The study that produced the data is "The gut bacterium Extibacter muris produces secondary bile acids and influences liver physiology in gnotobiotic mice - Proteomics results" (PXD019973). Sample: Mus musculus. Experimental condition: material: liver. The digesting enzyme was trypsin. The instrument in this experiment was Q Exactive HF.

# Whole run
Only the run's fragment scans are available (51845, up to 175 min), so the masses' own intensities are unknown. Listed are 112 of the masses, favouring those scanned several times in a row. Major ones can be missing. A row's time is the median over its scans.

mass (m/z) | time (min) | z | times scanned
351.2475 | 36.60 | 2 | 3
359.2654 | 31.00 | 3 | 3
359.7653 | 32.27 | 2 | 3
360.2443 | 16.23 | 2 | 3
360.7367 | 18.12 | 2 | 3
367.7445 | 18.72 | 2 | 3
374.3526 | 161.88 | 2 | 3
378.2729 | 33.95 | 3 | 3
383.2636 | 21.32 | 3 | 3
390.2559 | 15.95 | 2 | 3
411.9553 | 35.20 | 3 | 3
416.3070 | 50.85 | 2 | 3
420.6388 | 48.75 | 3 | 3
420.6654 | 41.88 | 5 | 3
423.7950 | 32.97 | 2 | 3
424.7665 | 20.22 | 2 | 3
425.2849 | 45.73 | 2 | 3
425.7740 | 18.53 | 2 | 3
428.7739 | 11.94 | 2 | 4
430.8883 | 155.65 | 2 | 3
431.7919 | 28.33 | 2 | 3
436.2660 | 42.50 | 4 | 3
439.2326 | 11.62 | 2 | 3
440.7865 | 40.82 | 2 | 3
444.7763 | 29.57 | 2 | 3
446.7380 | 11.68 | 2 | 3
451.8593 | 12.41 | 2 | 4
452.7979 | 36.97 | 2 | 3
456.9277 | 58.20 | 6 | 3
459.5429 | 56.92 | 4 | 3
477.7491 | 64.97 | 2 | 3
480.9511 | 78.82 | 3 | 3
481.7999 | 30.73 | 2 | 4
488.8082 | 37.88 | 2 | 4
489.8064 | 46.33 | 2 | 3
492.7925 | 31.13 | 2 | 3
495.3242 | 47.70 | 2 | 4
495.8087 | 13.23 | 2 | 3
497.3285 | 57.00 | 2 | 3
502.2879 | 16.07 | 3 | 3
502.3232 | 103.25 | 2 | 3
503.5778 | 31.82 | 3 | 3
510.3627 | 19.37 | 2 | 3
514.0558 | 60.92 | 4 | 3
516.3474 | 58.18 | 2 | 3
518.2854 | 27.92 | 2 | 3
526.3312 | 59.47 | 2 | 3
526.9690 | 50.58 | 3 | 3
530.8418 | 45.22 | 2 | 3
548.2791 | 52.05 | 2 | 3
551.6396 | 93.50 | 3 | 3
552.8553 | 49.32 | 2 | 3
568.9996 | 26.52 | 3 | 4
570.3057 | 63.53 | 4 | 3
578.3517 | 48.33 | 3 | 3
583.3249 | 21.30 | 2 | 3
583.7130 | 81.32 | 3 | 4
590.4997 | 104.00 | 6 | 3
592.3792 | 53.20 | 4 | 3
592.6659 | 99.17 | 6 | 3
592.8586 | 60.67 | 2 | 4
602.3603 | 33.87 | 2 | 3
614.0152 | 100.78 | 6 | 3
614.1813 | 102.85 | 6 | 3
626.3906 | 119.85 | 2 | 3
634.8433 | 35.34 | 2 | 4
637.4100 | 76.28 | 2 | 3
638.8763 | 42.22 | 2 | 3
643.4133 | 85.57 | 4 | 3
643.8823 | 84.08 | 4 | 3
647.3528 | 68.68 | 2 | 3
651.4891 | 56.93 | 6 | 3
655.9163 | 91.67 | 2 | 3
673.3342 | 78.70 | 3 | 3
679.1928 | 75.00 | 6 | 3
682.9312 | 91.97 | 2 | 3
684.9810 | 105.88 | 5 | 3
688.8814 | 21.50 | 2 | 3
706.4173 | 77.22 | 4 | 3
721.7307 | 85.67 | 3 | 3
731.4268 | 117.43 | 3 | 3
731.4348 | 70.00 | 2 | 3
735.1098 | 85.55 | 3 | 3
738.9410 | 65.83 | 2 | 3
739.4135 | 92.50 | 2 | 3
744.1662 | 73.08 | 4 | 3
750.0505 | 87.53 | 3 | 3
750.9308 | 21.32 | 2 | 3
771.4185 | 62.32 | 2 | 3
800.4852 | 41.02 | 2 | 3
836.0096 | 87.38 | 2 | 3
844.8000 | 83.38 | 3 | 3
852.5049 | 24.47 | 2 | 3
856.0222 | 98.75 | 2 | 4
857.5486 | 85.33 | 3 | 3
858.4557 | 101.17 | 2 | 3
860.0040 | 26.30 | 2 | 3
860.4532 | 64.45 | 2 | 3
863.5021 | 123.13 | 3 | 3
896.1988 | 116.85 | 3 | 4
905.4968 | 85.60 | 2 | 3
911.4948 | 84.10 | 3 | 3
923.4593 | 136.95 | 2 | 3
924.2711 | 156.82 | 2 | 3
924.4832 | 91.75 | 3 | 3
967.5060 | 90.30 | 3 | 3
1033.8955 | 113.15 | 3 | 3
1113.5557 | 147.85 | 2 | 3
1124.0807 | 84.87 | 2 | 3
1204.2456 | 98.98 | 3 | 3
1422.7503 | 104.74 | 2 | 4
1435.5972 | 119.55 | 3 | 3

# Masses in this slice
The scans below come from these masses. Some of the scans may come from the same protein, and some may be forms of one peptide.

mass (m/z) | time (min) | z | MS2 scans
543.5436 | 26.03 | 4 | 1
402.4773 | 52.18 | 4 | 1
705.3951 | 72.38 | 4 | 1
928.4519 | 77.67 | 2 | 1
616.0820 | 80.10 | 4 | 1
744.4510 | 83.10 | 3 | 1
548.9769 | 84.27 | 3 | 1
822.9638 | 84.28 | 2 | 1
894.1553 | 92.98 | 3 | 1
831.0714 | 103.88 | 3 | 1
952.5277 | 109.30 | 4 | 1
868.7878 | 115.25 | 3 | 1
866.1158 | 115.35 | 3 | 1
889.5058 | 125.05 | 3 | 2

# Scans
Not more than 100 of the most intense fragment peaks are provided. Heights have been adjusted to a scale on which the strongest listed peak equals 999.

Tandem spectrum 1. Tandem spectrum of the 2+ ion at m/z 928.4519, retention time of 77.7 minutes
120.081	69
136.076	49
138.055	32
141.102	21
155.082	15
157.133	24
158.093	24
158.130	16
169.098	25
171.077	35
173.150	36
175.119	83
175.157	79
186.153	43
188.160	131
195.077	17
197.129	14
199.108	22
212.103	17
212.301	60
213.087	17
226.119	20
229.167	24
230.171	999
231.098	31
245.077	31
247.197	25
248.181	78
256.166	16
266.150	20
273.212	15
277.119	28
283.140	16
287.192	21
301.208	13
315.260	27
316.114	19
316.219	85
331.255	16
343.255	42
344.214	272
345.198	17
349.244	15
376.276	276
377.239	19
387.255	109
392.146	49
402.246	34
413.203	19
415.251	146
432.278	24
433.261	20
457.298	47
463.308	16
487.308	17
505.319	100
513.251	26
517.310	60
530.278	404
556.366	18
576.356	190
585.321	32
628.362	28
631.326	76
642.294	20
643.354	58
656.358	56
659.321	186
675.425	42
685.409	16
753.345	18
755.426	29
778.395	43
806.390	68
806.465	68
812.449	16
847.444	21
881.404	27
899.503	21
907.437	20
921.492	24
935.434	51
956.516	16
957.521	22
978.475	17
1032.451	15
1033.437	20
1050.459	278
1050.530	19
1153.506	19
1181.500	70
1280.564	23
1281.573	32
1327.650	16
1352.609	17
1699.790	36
Peak identities: y1 (376.28); y2 (505.32); y3 (576.36); y4 (675.43); y5 (806.47); y6 (921.49); y7 (1050.53); b1 (344.21); b2 (415.25); b3 (530.28); b4 (659.32); b5 (806.39); b6 (935.43); b7 (1050.46); b8 (1181.50); b9 (1280.56); y2-H2O (487.31); b3-NH3 (513.25); b4-NH3 (642.29); b7-H2O (1032.45); b7-NH3 (1033.44); a1 (316.22); a2 (387.26); a4 (631.33); a5 (778.40); a6 (907.44); a8 (1153.51); int(DE) (245.08); int(EF) (277.12); int(ADE) (316.11); int(DEF) (392.15); imm. F (120.08); tag ion (230.17); b9 13C (1281.57)
Potential peptides:
1. (tmt)-NADEFEDMVAEK(tmt) (90%)
From: Large ribosomal subunit protein uL16 (Rpl10, Q6ZWV3)

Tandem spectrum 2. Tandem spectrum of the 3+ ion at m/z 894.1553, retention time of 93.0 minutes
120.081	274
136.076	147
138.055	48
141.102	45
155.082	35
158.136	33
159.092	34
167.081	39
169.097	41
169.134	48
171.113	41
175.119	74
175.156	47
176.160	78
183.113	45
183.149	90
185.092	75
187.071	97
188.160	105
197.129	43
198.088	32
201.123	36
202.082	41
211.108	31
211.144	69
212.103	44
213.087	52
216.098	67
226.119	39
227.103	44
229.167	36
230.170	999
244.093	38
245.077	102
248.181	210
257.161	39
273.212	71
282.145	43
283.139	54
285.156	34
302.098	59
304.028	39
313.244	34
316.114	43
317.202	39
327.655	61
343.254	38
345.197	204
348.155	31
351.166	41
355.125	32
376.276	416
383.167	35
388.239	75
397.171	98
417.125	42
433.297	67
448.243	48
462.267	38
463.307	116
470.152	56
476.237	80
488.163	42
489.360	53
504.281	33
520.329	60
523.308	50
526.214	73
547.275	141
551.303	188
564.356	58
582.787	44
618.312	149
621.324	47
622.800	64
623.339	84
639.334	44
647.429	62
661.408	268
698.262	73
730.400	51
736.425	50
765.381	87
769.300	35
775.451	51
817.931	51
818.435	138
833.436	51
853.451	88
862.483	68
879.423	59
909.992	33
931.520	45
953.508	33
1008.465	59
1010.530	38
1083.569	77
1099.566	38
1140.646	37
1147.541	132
Peak identities: y1 (376.28); y2 (463.31); y3 (564.36); y4 (661.41); y5 (775.45); y6 (862.48); b1 (345.20); b2 (476.24); b3 (547.28); b4 (618.31); b5 (765.38); b6 (879.42); b7 (1008.47); b8++ (582.79); b12++ (817.93); b13++ (853.45); b14++ (909.99); b15++ (953.51); b16++ (1010.53); b8-NH3 (1147.54); b9-NH3++ (622.80); a1 (317.20); a2 (448.24); imm. F (120.08); tag ion (230.17)
Potential peptides:
1. (tmt)-DMAAFNERPIIFALSNPTSK(tmt) (99%)
From: NADP-dependent malic enzyme (Me1, P06801)

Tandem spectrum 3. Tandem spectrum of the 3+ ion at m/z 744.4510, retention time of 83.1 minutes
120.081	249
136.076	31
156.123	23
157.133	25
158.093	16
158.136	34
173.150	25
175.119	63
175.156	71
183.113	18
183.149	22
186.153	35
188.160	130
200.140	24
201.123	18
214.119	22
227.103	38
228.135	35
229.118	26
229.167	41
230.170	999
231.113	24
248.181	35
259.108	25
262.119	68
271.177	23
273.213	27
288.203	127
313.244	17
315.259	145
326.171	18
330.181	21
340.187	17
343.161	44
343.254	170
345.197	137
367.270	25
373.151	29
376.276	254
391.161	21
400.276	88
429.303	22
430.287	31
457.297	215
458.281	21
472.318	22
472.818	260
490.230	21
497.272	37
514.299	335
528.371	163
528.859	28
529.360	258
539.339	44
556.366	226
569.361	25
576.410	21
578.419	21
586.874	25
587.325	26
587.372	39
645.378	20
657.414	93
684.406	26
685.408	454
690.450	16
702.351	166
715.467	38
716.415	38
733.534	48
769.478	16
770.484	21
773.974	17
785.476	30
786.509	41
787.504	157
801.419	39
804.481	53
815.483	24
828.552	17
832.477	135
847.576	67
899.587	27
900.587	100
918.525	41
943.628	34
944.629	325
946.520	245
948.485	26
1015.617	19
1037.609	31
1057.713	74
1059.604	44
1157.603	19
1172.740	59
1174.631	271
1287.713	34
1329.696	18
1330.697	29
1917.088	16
Peak identities: y1 (376.28); y2 (733.53); y2++ (367.27); y3 (847.58); y4 (944.63); y4++ (472.82); y5 (1057.71); y5++ (529.36); y6 (1172.74); y6++ (586.87); y9++ (773.97); b1 (343.25); b2 (400.28); b3 (457.30); b4 (556.37); b5 (685.41); b6 (832.48); b7 (946.52); b8 (1059.60); b9 (1174.63); b10 (1287.71); b9-NH3 (1157.60); a1 (315.26); a3 (429.30); a4 (528.37); a5 (657.41); a6 (804.48); a7 (918.53); int(NI-CO) (200.14); int(VE-CO) (201.12); int(GGV) (214.12); int(NI) (228.14); int(VE) (229.12); int(FN) (262.12); int(DLP) (326.17); int(NID) (343.16); int(EFN-H2O) (373.15); int(EFN) (391.16); int(VEFN) (490.23); int(PNK(tmt)) (569.36); imm. F (120.08); tag ion (230.17)
Potential peptides:
1. (tmt)-LGGVEFNIDLPNK(tmt)K(tmt) (99%)
From: Copper transport protein ATOX1 (Atox1, O08997)
Probable second peptide in the scan: (tmt)-DIEDVFYK(tmt)/2 at m/z 743.91, with b2 (458.28); y2 (539.34); b3 (587.33); b4 (702.35); y4 (785.48); b5 (801.42); b6 (948.49)

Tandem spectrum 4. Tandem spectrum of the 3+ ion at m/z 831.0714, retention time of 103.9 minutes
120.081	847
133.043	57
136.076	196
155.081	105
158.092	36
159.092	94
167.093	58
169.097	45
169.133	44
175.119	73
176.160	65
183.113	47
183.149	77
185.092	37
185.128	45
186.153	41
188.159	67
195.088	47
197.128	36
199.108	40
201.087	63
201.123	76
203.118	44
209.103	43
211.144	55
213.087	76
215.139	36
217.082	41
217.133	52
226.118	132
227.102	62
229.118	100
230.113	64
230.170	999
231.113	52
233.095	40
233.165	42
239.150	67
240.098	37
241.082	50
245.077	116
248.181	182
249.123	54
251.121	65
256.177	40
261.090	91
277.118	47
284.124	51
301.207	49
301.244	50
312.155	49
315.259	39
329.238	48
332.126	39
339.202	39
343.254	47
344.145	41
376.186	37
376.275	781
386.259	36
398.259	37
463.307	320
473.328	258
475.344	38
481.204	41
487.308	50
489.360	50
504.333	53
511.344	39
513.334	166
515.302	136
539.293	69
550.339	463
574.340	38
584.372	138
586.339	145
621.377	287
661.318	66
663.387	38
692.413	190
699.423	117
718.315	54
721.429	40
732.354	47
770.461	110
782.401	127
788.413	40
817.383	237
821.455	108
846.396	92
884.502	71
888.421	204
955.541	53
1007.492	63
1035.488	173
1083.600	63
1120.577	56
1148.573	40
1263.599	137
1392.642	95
Peak identities: y1 (376.28); y2 (463.31); y3 (550.34); y4 (621.38); y5 (692.41); y6 (821.46); b2 (256.18); b5 (539.29); b7 (817.38); b8 (888.42); b9 (1035.49); b10 (1148.57); b11 (1263.60); b12 (1392.64); b2-NH3 (239.15); b2-NH3++ (120.08); a9 (1007.49); a10 (1120.58); int(AAS) (230.11); int(GPE) (284.12); int(MEA) (332.13); int(FLD) (376.19); imm. Y (136.08); tag ion (230.17)
Potential peptides:
1. VRGPEYDAFLDEFMEAASSK(tmt) (99%)
From: NADP-dependent malic enzyme (Me1, P06801)

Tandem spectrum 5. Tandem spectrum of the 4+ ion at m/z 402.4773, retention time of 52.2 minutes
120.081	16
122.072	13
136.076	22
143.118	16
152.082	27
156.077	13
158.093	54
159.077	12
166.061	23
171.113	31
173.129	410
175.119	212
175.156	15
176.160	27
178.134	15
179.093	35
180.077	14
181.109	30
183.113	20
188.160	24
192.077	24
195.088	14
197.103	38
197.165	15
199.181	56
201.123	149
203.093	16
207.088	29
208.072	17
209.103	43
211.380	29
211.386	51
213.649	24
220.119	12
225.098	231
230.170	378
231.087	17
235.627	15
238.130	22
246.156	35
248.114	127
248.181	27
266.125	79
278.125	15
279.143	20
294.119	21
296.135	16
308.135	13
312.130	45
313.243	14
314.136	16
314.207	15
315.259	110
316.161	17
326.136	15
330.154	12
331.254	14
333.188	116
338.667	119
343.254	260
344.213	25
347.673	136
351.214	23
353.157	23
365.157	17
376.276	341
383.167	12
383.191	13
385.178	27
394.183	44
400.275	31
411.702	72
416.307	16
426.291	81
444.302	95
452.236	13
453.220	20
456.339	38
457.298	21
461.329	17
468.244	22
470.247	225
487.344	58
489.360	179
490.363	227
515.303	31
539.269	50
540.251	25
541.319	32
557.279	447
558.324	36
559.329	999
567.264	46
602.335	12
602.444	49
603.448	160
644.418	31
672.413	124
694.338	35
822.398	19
Peak identities: y1 (175.12); y2 (246.16); y3 (333.19); y4 (470.25); y4++ (235.63); y5 (557.28); y5++ (279.14); y6 (694.34); y6++ (347.67); y7++ (383.19); y8 (822.40); y8++ (411.70); y9++ (468.24); b1 (343.25); b2 (444.30); b3 (559.33); b4 (672.41); y1-NH3 (158.09); y3-NH3 (316.16); y4-H2O (452.24); y4-NH3 (453.22); y5-H2O (539.27); y5-NH3 (540.25); y6-H2O++ (338.67); b2-H2O (426.29); b3-H2O (541.32); a1 (315.26); a2 (416.31); a4 (644.42); int(LG-CO) (143.12); int(SA) (159.08); int(LG) (171.11); int(AH-CO) (181.11); int(HS-CO) (197.10); int(HS-H2O) (207.09); int(AH) (209.10); int(HS) (225.10); int(GAH) (266.13); int(AHS-H2O) (278.13); int(SHS-H2O) (294.12); int(AHS) (296.14); int(SHS) (312.13); int(GAHS) (353.16); int(SHSA) (383.17); tag ion (230.17)
Potential peptides:
1. (tmt)-LTDLLGAHSHSAR (99%)
From: 2-oxo-4-hydroxy-4-carboxy-5-ureidoimidazoline decarboxylase (Urad, Q283N4)

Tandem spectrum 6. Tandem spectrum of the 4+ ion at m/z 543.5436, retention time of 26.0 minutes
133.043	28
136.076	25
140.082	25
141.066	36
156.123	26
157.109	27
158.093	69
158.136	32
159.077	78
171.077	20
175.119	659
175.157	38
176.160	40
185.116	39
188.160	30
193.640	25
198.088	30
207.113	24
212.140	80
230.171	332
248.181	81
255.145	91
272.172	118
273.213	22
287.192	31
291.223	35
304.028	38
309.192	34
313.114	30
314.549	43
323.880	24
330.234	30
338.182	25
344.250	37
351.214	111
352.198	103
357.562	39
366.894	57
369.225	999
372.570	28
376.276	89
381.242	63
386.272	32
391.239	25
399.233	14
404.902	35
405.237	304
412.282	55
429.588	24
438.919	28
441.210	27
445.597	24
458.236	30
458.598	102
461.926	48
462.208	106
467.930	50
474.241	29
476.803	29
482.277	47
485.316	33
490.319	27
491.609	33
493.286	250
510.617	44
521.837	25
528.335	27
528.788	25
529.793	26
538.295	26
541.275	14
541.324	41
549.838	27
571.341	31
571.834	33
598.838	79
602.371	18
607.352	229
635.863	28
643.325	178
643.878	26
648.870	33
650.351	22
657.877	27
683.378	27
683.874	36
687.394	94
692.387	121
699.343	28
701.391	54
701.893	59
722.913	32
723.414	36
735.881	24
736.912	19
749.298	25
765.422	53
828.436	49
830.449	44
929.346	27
Peak identities: y1 (175.12); y2 (272.17); y3 (369.23); y3++ (185.12); y5 (541.28); y7 (699.34); b1 (386.27); b1++ (193.64); b4++ (485.32); b4+++ (323.88); b5++ (549.84); b5+++ (366.89); b6++ (607.35); b6+++ (405.24); b7++ (657.88); b7+++ (438.92); b8++ (701.39); b8+++ (467.93); b9++ (736.91); b9+++ (491.61); b10++ (765.42); b10+++ (510.62); y1-H2O (157.11); y1-NH3 (158.09); y2-NH3 (255.15); y3-H2O (351.21); y3-NH3 (352.20); b3-NH3++ (412.28); b4-NH3++ (476.80); b5-NH3++ (541.32); b6-NH3++ (598.84); b7-H2O++ (648.87); b8-H2O++ (692.39); int(SA-H2O) (141.07); int(SA) (159.08); int(PK(tmt)EED) (828.44); tag ion (230.17); b8++ 13C (701.89)
Potential peptides:
1. (tmt)-RPK(tmt)EEDTSAGTGDPPR (99%)
From: Ubiquitin carboxyl-terminal hydrolase 5 (Usp5, P56399)

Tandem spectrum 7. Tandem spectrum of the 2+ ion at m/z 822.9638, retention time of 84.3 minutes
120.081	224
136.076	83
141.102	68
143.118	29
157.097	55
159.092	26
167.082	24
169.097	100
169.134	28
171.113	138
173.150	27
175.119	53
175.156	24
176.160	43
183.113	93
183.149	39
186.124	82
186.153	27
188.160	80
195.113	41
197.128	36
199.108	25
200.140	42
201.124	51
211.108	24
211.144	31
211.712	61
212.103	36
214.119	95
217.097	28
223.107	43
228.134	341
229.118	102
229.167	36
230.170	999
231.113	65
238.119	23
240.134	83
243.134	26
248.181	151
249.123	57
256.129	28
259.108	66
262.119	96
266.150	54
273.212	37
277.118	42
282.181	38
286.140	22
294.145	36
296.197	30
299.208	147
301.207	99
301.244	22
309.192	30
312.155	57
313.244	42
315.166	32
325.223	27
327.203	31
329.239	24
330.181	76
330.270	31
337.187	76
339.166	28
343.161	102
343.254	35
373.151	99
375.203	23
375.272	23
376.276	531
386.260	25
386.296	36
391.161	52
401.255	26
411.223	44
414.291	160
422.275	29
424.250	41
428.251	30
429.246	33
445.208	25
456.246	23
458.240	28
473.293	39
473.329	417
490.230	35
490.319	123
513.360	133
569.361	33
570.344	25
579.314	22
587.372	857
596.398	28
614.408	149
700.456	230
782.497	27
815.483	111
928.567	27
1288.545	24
Peak identities: y1 (376.28); y2 (490.32); y3 (587.37); y4 (700.46); y5 (815.48); y6 (928.57); b2 (171.11); b3 (228.13); b4 (327.20); b5 (456.25); y2-NH3 (473.29); y3-H2O (569.36); y3-NH3 (570.34); b4-H2O (309.19); a2 (143.12); a3 (200.14); a4 (299.21); a5 (428.25); int(GGV) (214.12); int(GVE) (286.14); int(NID) (343.16); int(EFN-H2O) (373.15); int(FNI) (375.20); int(EFN) (391.16); int(VEFN) (490.23); imm. F (120.08); tag ion (230.17)
Potential peptides:
1. LGGVEFNIDLPNK(tmt) (99%)
From: Copper transport protein ATOX1 (Atox1, O08997)

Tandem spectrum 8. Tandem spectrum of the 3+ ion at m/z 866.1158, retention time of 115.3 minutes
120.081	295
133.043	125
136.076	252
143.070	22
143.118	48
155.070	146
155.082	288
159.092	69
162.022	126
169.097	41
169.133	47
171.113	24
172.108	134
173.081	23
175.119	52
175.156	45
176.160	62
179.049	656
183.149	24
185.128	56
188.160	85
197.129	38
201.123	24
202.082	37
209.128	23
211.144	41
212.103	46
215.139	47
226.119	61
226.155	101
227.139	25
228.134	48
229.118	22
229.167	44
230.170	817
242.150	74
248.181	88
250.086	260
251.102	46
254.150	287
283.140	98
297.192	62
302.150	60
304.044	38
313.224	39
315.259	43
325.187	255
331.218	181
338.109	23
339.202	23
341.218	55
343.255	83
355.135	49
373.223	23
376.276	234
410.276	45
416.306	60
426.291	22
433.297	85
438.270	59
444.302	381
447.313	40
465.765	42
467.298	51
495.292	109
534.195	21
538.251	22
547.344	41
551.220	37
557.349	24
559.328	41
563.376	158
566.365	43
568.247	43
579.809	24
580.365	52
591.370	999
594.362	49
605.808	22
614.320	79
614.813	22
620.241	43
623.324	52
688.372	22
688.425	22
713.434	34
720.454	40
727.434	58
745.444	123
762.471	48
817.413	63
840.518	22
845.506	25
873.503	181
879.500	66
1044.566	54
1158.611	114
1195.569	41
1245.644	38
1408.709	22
Peak identities: y1 (179.05); y2 (250.09); b1 (331.22); b2 (444.30); b3 (591.37); b4 (688.43); b5 (745.44); b6 (873.50); b8 (1044.57); b9 (1158.61); b10 (1245.64); b11 (1408.71); b2-H2O (426.29); b5-H2O (727.43); a2 (416.31); a3 (563.38); a6 (845.51); int(VA-CO) (143.12); int(PG) (155.08); int(VA) (171.11); int(AL) (185.13); int(NS) (202.08); int(GVA) (228.13); int(ALG) (242.15); int(SY) (251.10); int(PGV) (254.15); int(PGQ) (283.14); int(FPG) (302.15); int(PGVA) (325.19); int(GVAL) (341.22); int(PGVAL) (438.27); int(PGVALG) (495.29); int(PGQGNN) (568.25); imm. F (120.08); imm. C(cam) (133.04); imm. Y (136.08); tag ion (230.17)
Potential peptides:
1. (tmt)-TLFPGQGNNSYVFPGVALGVVAC(cam) (99%)
From: NADP-dependent malic enzyme (Me1, P06801)

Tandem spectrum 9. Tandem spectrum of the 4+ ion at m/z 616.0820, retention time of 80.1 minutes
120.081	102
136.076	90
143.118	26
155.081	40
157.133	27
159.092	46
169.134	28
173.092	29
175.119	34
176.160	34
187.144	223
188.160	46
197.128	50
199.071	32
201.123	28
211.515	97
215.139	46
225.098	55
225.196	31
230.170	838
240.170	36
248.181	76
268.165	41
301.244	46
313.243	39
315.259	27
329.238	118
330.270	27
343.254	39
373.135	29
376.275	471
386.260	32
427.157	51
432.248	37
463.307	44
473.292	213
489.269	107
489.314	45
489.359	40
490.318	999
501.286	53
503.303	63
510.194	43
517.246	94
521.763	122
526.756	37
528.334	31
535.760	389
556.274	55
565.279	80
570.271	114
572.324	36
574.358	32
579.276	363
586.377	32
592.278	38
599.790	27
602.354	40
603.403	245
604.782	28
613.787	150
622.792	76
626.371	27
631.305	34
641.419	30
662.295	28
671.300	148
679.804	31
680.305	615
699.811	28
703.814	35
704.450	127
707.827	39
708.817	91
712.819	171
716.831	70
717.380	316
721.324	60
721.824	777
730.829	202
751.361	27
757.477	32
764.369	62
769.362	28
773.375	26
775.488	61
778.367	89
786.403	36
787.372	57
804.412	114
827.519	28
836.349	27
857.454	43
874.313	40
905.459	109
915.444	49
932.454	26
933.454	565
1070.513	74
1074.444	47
Peak identities: y1 (376.28); y2 (490.32); y3 (603.40); y4 (704.45); y5 (775.49); b1 (329.24); b2 (489.27); b3 (602.35); b4 (717.38); b5 (804.41); b6 (933.45); b7 (1070.51); b7++ (535.76); b8++ (579.28); b9++ (622.79); b10++ (680.31); b11++ (730.83); b12++ (787.37); y2-NH3 (473.29); y3-NH3 (586.38); y5-H2O (757.48); b5-H2O (786.40); b6-H2O (915.44); b7-H2O++ (526.76); b8-H2O++ (570.27); b9-H2O++ (613.79); b10-H2O++ (671.30); b11-H2O++ (721.82); b12-H2O++ (778.37); a1 (301.24); a3 (574.36); a6 (905.46); int(AT-H2O) (155.08); int(AT) (173.09); int(TL-CO) (187.14); int(TL-H2O) (197.13); int(TL) (215.14); int(HS) (225.10); int(HSSD) (427.16); tag ion (230.17)
Potential peptides:
1. (tmt)-VC(cam)IDSEHSSDTLLATLNK(tmt) (99%)
From: Copper transport protein ATOX1 (Atox1, O08997)

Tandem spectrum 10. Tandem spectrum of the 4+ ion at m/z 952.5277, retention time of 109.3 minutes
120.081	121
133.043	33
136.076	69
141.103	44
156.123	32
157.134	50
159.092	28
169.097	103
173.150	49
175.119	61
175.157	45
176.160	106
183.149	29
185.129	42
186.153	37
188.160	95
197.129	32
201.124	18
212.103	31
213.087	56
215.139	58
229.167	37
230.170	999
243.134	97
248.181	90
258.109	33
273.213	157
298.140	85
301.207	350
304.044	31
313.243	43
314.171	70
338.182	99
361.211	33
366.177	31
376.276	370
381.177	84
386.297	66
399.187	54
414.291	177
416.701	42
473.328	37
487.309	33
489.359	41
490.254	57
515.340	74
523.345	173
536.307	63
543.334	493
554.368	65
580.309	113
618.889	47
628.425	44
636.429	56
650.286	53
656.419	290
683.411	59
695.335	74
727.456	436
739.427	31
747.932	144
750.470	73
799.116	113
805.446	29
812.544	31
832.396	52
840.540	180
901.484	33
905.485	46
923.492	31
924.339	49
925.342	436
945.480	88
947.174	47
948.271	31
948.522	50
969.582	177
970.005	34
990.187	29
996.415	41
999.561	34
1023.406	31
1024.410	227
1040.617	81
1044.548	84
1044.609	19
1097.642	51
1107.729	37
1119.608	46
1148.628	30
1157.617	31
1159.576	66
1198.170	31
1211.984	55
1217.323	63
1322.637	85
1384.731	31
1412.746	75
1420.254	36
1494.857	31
Peak identities: y1 (376.28); y2 (523.35); y3 (636.43); y4 (750.47); y5 (1107.73); y5++ (554.37); y6++ (618.89); y7++ (683.41); y8 (1494.86); y8++ (747.93); y9++ (805.45); y10+++ (580.31); y11++ (905.49); y12++ (970.01); y13++ (1148.63); y14++ (1198.17); y14+++ (799.12); b1 (301.21); b2 (414.29); b3 (543.33); b4 (656.42); b5 (727.46); b6 (840.54); b7 (969.58); b8 (1040.62); b9 (1097.64); b12 (1412.75); b15++ (999.56); a1 (273.21); a2 (386.30); a3 (515.34); a4 (628.43); a6 (812.54); parent-NH3++++ (948.27); int(LA-CO) (157.13); int(LA) (185.13); int(LE-CO) (215.14); int(LE) (243.13); int(EAG) (258.11); int(ELA) (314.17); int(K(tmt)E) (487.31); imm. F (120.08); tag ion (230.17); parent-NH3++++ 13C (948.52)
Potential peptides:
1. (tmt)-ALELAIEAGAEDVK(tmt)EAEDEEEK(tmt)NLFK(tmt) (99%)
From: Translational activator of cytochrome c oxidase 1 (Taco1, Q8K0Z7)
Probable second peptide in the scan: (tmt)-MEC(cam)C(cam)DVPAETLYDVLHDIEYR/3 at m/z 953.11, with y1 (175.12); y2 (338.18); b2 (490.25); b3 (650.29); y5 (695.34); y6 (832.40); b5 (925.34); y7 (945.48); b6 (1024.41); y8 (1044.55); y9 (1159.58); y10 (1322.64)

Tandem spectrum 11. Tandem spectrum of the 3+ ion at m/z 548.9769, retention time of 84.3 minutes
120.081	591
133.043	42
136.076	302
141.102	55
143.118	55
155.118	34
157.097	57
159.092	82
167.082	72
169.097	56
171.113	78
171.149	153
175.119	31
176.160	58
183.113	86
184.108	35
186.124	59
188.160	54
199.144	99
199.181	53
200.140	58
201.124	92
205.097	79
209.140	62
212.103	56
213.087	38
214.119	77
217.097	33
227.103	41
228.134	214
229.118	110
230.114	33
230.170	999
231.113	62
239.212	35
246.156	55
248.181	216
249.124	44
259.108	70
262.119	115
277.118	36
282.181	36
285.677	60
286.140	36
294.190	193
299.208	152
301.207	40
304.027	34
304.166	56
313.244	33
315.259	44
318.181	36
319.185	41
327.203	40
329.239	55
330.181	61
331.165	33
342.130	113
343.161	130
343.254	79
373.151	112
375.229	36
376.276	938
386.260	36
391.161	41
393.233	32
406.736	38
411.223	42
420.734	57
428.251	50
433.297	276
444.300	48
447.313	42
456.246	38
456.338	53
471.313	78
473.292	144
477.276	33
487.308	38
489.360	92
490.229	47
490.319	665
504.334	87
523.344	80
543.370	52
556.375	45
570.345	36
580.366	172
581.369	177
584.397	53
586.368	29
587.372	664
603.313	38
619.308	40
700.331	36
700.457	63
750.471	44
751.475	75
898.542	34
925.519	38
Same neutral mass as scan 7, in a different charge state and at about the same time. The peaks in common include scan 7's b2, b3, b4, b5, y1, y2, y3 and y4.
Peak identities: y1 (376.28); y2 (490.32); y3 (587.37); y3++ (294.19); y4 (700.46); b2 (171.11); b3 (228.13); b4 (327.20); b5 (456.25); b6 (603.31); y2-NH3 (473.29); y3-NH3 (570.35); y3-NH3++ (285.68); b7-NH3 (700.33); a2 (143.12); a3 (200.14); a4 (299.21); a5 (428.25); int(GGV) (214.12); int(GVE) (286.14); int(NID) (343.16); int(EFN-H2O) (373.15); int(EFN) (391.16); int(VEFN) (490.23); imm. F (120.08); tag ion (230.17)
Potential peptides:
1. LGGVEFNIDLPNK(tmt) (99%)
From: Copper transport protein ATOX1 (Atox1, O08997)

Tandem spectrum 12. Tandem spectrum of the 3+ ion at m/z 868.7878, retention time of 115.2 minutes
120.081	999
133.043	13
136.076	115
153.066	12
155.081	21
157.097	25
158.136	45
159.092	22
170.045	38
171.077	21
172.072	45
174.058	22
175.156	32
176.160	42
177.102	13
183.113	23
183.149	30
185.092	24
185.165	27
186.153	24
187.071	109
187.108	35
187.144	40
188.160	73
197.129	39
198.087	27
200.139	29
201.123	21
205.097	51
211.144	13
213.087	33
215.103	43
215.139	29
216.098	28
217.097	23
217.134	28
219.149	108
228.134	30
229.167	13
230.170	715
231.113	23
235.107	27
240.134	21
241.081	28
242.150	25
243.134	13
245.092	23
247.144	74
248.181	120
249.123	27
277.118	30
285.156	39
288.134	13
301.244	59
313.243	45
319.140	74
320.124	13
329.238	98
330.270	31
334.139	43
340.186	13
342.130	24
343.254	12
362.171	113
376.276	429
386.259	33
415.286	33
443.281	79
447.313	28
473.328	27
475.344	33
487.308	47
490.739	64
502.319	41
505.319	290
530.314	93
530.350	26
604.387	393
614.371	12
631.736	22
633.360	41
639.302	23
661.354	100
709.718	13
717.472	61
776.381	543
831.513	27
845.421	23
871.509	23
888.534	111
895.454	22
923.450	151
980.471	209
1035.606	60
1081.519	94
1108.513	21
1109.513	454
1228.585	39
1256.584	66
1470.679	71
Peak identities: y1 (376.28); y2 (505.32); y3 (604.39); y4 (717.47); y5 (831.51); y6 (888.53); y7 (1035.61); b1 (329.24); b2 (443.28); b3 (530.31); b4 (661.35); b5 (776.38); b6 (923.45); b7 (980.47); b8 (1109.51); b9 (1256.58); b11 (1470.68); y2-H2O (487.31); y6-NH3 (871.51); a1 (301.24); a2 (415.29); a3 (502.32); a4 (633.36); a6 (895.45); a8 (1081.52); a9 (1228.59); int(GN) (172.07); int(FG-CO) (177.10); int(GE) (187.07); int(VD-CO) (187.11); int(NI-CO) (200.14); int(FG) (205.10); int(VD) (215.10); int(FV-CO) (219.15); int(NI) (228.13); int(FV) (247.14); int(EF-CO) (249.12); int(EF) (277.12); int(GNI) (285.16); int(FGN) (319.14); int(DFG) (320.12); int(FGE) (334.14); int(FVD) (362.17); imm. F (120.08); tag ion (230.17)
Potential peptides:
1. (tmt)-VNSMDFGEFVDVFGNIVEK(tmt) (99%)
From: 2-oxo-4-hydroxy-4-carboxy-5-ureidoimidazoline decarboxylase (Urad, Q283N4)

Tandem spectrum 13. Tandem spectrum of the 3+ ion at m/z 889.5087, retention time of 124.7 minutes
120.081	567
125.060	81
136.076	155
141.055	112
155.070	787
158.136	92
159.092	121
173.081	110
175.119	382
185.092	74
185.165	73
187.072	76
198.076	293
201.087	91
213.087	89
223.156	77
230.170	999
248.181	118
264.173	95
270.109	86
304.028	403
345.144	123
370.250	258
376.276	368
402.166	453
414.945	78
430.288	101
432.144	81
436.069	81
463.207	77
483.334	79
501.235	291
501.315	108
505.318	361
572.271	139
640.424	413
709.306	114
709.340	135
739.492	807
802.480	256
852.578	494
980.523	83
Peak identities: no ion series assigned
Potential peptides: no peptide assigned

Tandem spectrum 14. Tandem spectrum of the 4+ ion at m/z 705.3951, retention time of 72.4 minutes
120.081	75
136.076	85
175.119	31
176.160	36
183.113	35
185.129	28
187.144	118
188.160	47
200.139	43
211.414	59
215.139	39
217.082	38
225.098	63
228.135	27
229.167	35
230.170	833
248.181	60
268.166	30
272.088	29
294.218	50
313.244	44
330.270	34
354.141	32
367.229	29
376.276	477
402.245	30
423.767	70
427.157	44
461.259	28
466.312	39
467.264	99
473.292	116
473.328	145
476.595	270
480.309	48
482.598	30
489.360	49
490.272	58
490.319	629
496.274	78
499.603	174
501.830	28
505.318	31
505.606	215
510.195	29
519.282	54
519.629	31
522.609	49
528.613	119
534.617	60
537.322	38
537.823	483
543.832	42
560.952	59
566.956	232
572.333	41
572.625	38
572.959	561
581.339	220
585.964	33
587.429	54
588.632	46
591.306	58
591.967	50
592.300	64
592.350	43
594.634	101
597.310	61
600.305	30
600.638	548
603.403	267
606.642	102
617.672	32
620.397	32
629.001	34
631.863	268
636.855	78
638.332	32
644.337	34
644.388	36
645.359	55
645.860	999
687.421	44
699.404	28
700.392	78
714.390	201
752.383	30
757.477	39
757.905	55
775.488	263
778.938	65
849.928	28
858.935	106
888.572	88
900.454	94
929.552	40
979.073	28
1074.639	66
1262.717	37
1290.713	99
Against scan 9, this peptide measures about 357.25 Da heavier. Recurring here: scan 9's y1, y2, y3 and y5. Moved by the same mass, divided by the ion's charge: that scan's b4 to 1074.64 (b5 here), b6 to 1290.71 (b7 here), b7++ to 714.39 (b8++ here), b8++ to 757.91 (b9++ here), b10++ to 858.94 (b11++ here).
Peak identities: y1 (376.28); y2 (490.32); y3 (603.40); y5 (775.49); y6 (888.57); b1 (587.43); b1++ (294.22); b3++ (423.77); b4++ (480.31); b5 (1074.64); b5++ (537.82); b6++ (581.34); b7 (1290.71); b7++ (645.86); b8++ (714.39); b8+++ (476.60); b9++ (757.91); b9+++ (505.61); b10+++ (534.62); b11++ (858.94); b11+++ (572.96); b12+++ (606.64); b13+++ (644.34); y2-NH3 (473.29); y4-NH3 (687.42); y5-H2O (757.48); b6-H2O++ (572.33); b7-H2O++ (636.86); b11-H2O++ (849.93); b12-H2O++ (900.45); a7 (1262.72); int(LA) (185.13); int(TL-CO) (187.14); int(LN-CO) (200.14); int(TL) (215.14); int(SE) (217.08); int(HS) (225.10); int(LN) (228.14); int(SEH) (354.14); int(HSSD) (427.16); tag ion (230.17)
Potential peptides:
1. (tmt)-K(tmt)VC(cam)IDSEHSSDTLLATLNK(tmt) (99%)
From: Copper transport protein ATOX1 (Atox1, O08997)

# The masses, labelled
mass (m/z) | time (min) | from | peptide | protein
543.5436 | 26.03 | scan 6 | (tmt)-RPK(tmt)EEDTSAGTGDPPR | Usp5
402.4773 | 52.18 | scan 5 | (tmt)-LTDLLGAHSHSAR | Urad
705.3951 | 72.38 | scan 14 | (tmt)-K(tmt)VC(cam)IDSEHSSDTLLATLNK(tmt) | Atox1
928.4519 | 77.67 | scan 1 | (tmt)-NADEFEDMVAEK(tmt) | Rpl10
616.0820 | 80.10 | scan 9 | (tmt)-VC(cam)IDSEHSSDTLLATLNK(tmt) | Atox1
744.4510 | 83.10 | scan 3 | (tmt)-LGGVEFNIDLPNK(tmt)K(tmt) | Atox1
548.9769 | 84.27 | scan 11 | LGGVEFNIDLPNK(tmt) | Atox1
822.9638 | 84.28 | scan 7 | LGGVEFNIDLPNK(tmt) | Atox1
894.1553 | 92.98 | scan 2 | (tmt)-DMAAFNERPIIFALSNPTSK(tmt) | Me1
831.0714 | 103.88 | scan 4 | VRGPEYDAFLDEFMEAASSK(tmt) | Me1
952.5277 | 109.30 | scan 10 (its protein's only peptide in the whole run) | (tmt)-ALELAIEAGAEDVK(tmt)EAEDEEEK(tmt)NLFK(tmt) | Taco1 (rests on one peptide)
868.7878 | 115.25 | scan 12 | (tmt)-VNSMDFGEFVDVFGNIVEK(tmt) | Urad
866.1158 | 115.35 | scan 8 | (tmt)-TLFPGQGNNSYVFPGVALGVVAC(cam) | Me1
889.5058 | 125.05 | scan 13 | unassigned | -

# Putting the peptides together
- Scans 2, 4 and 8: 3 peptides of NADP-dependent malic enzyme (Me1, P06801). These scans cover residues 216-235, 393-412 and 446-468 of its 572 residues.
- Scans 3, 7, 9, 11 and 14: 4 peptides of Copper transport protein ATOX1 (Atox1, O08997). These scans cover residues 26-57 of its 68 residues.
- Scans 5 and 12: 2 peptides of 2-oxo-4-hydroxy-4-carboxy-5-ureidoimidazoline decarboxylase (Urad, Q283N4). These scans cover residues 6-24 and 162-174 of its 178 residues.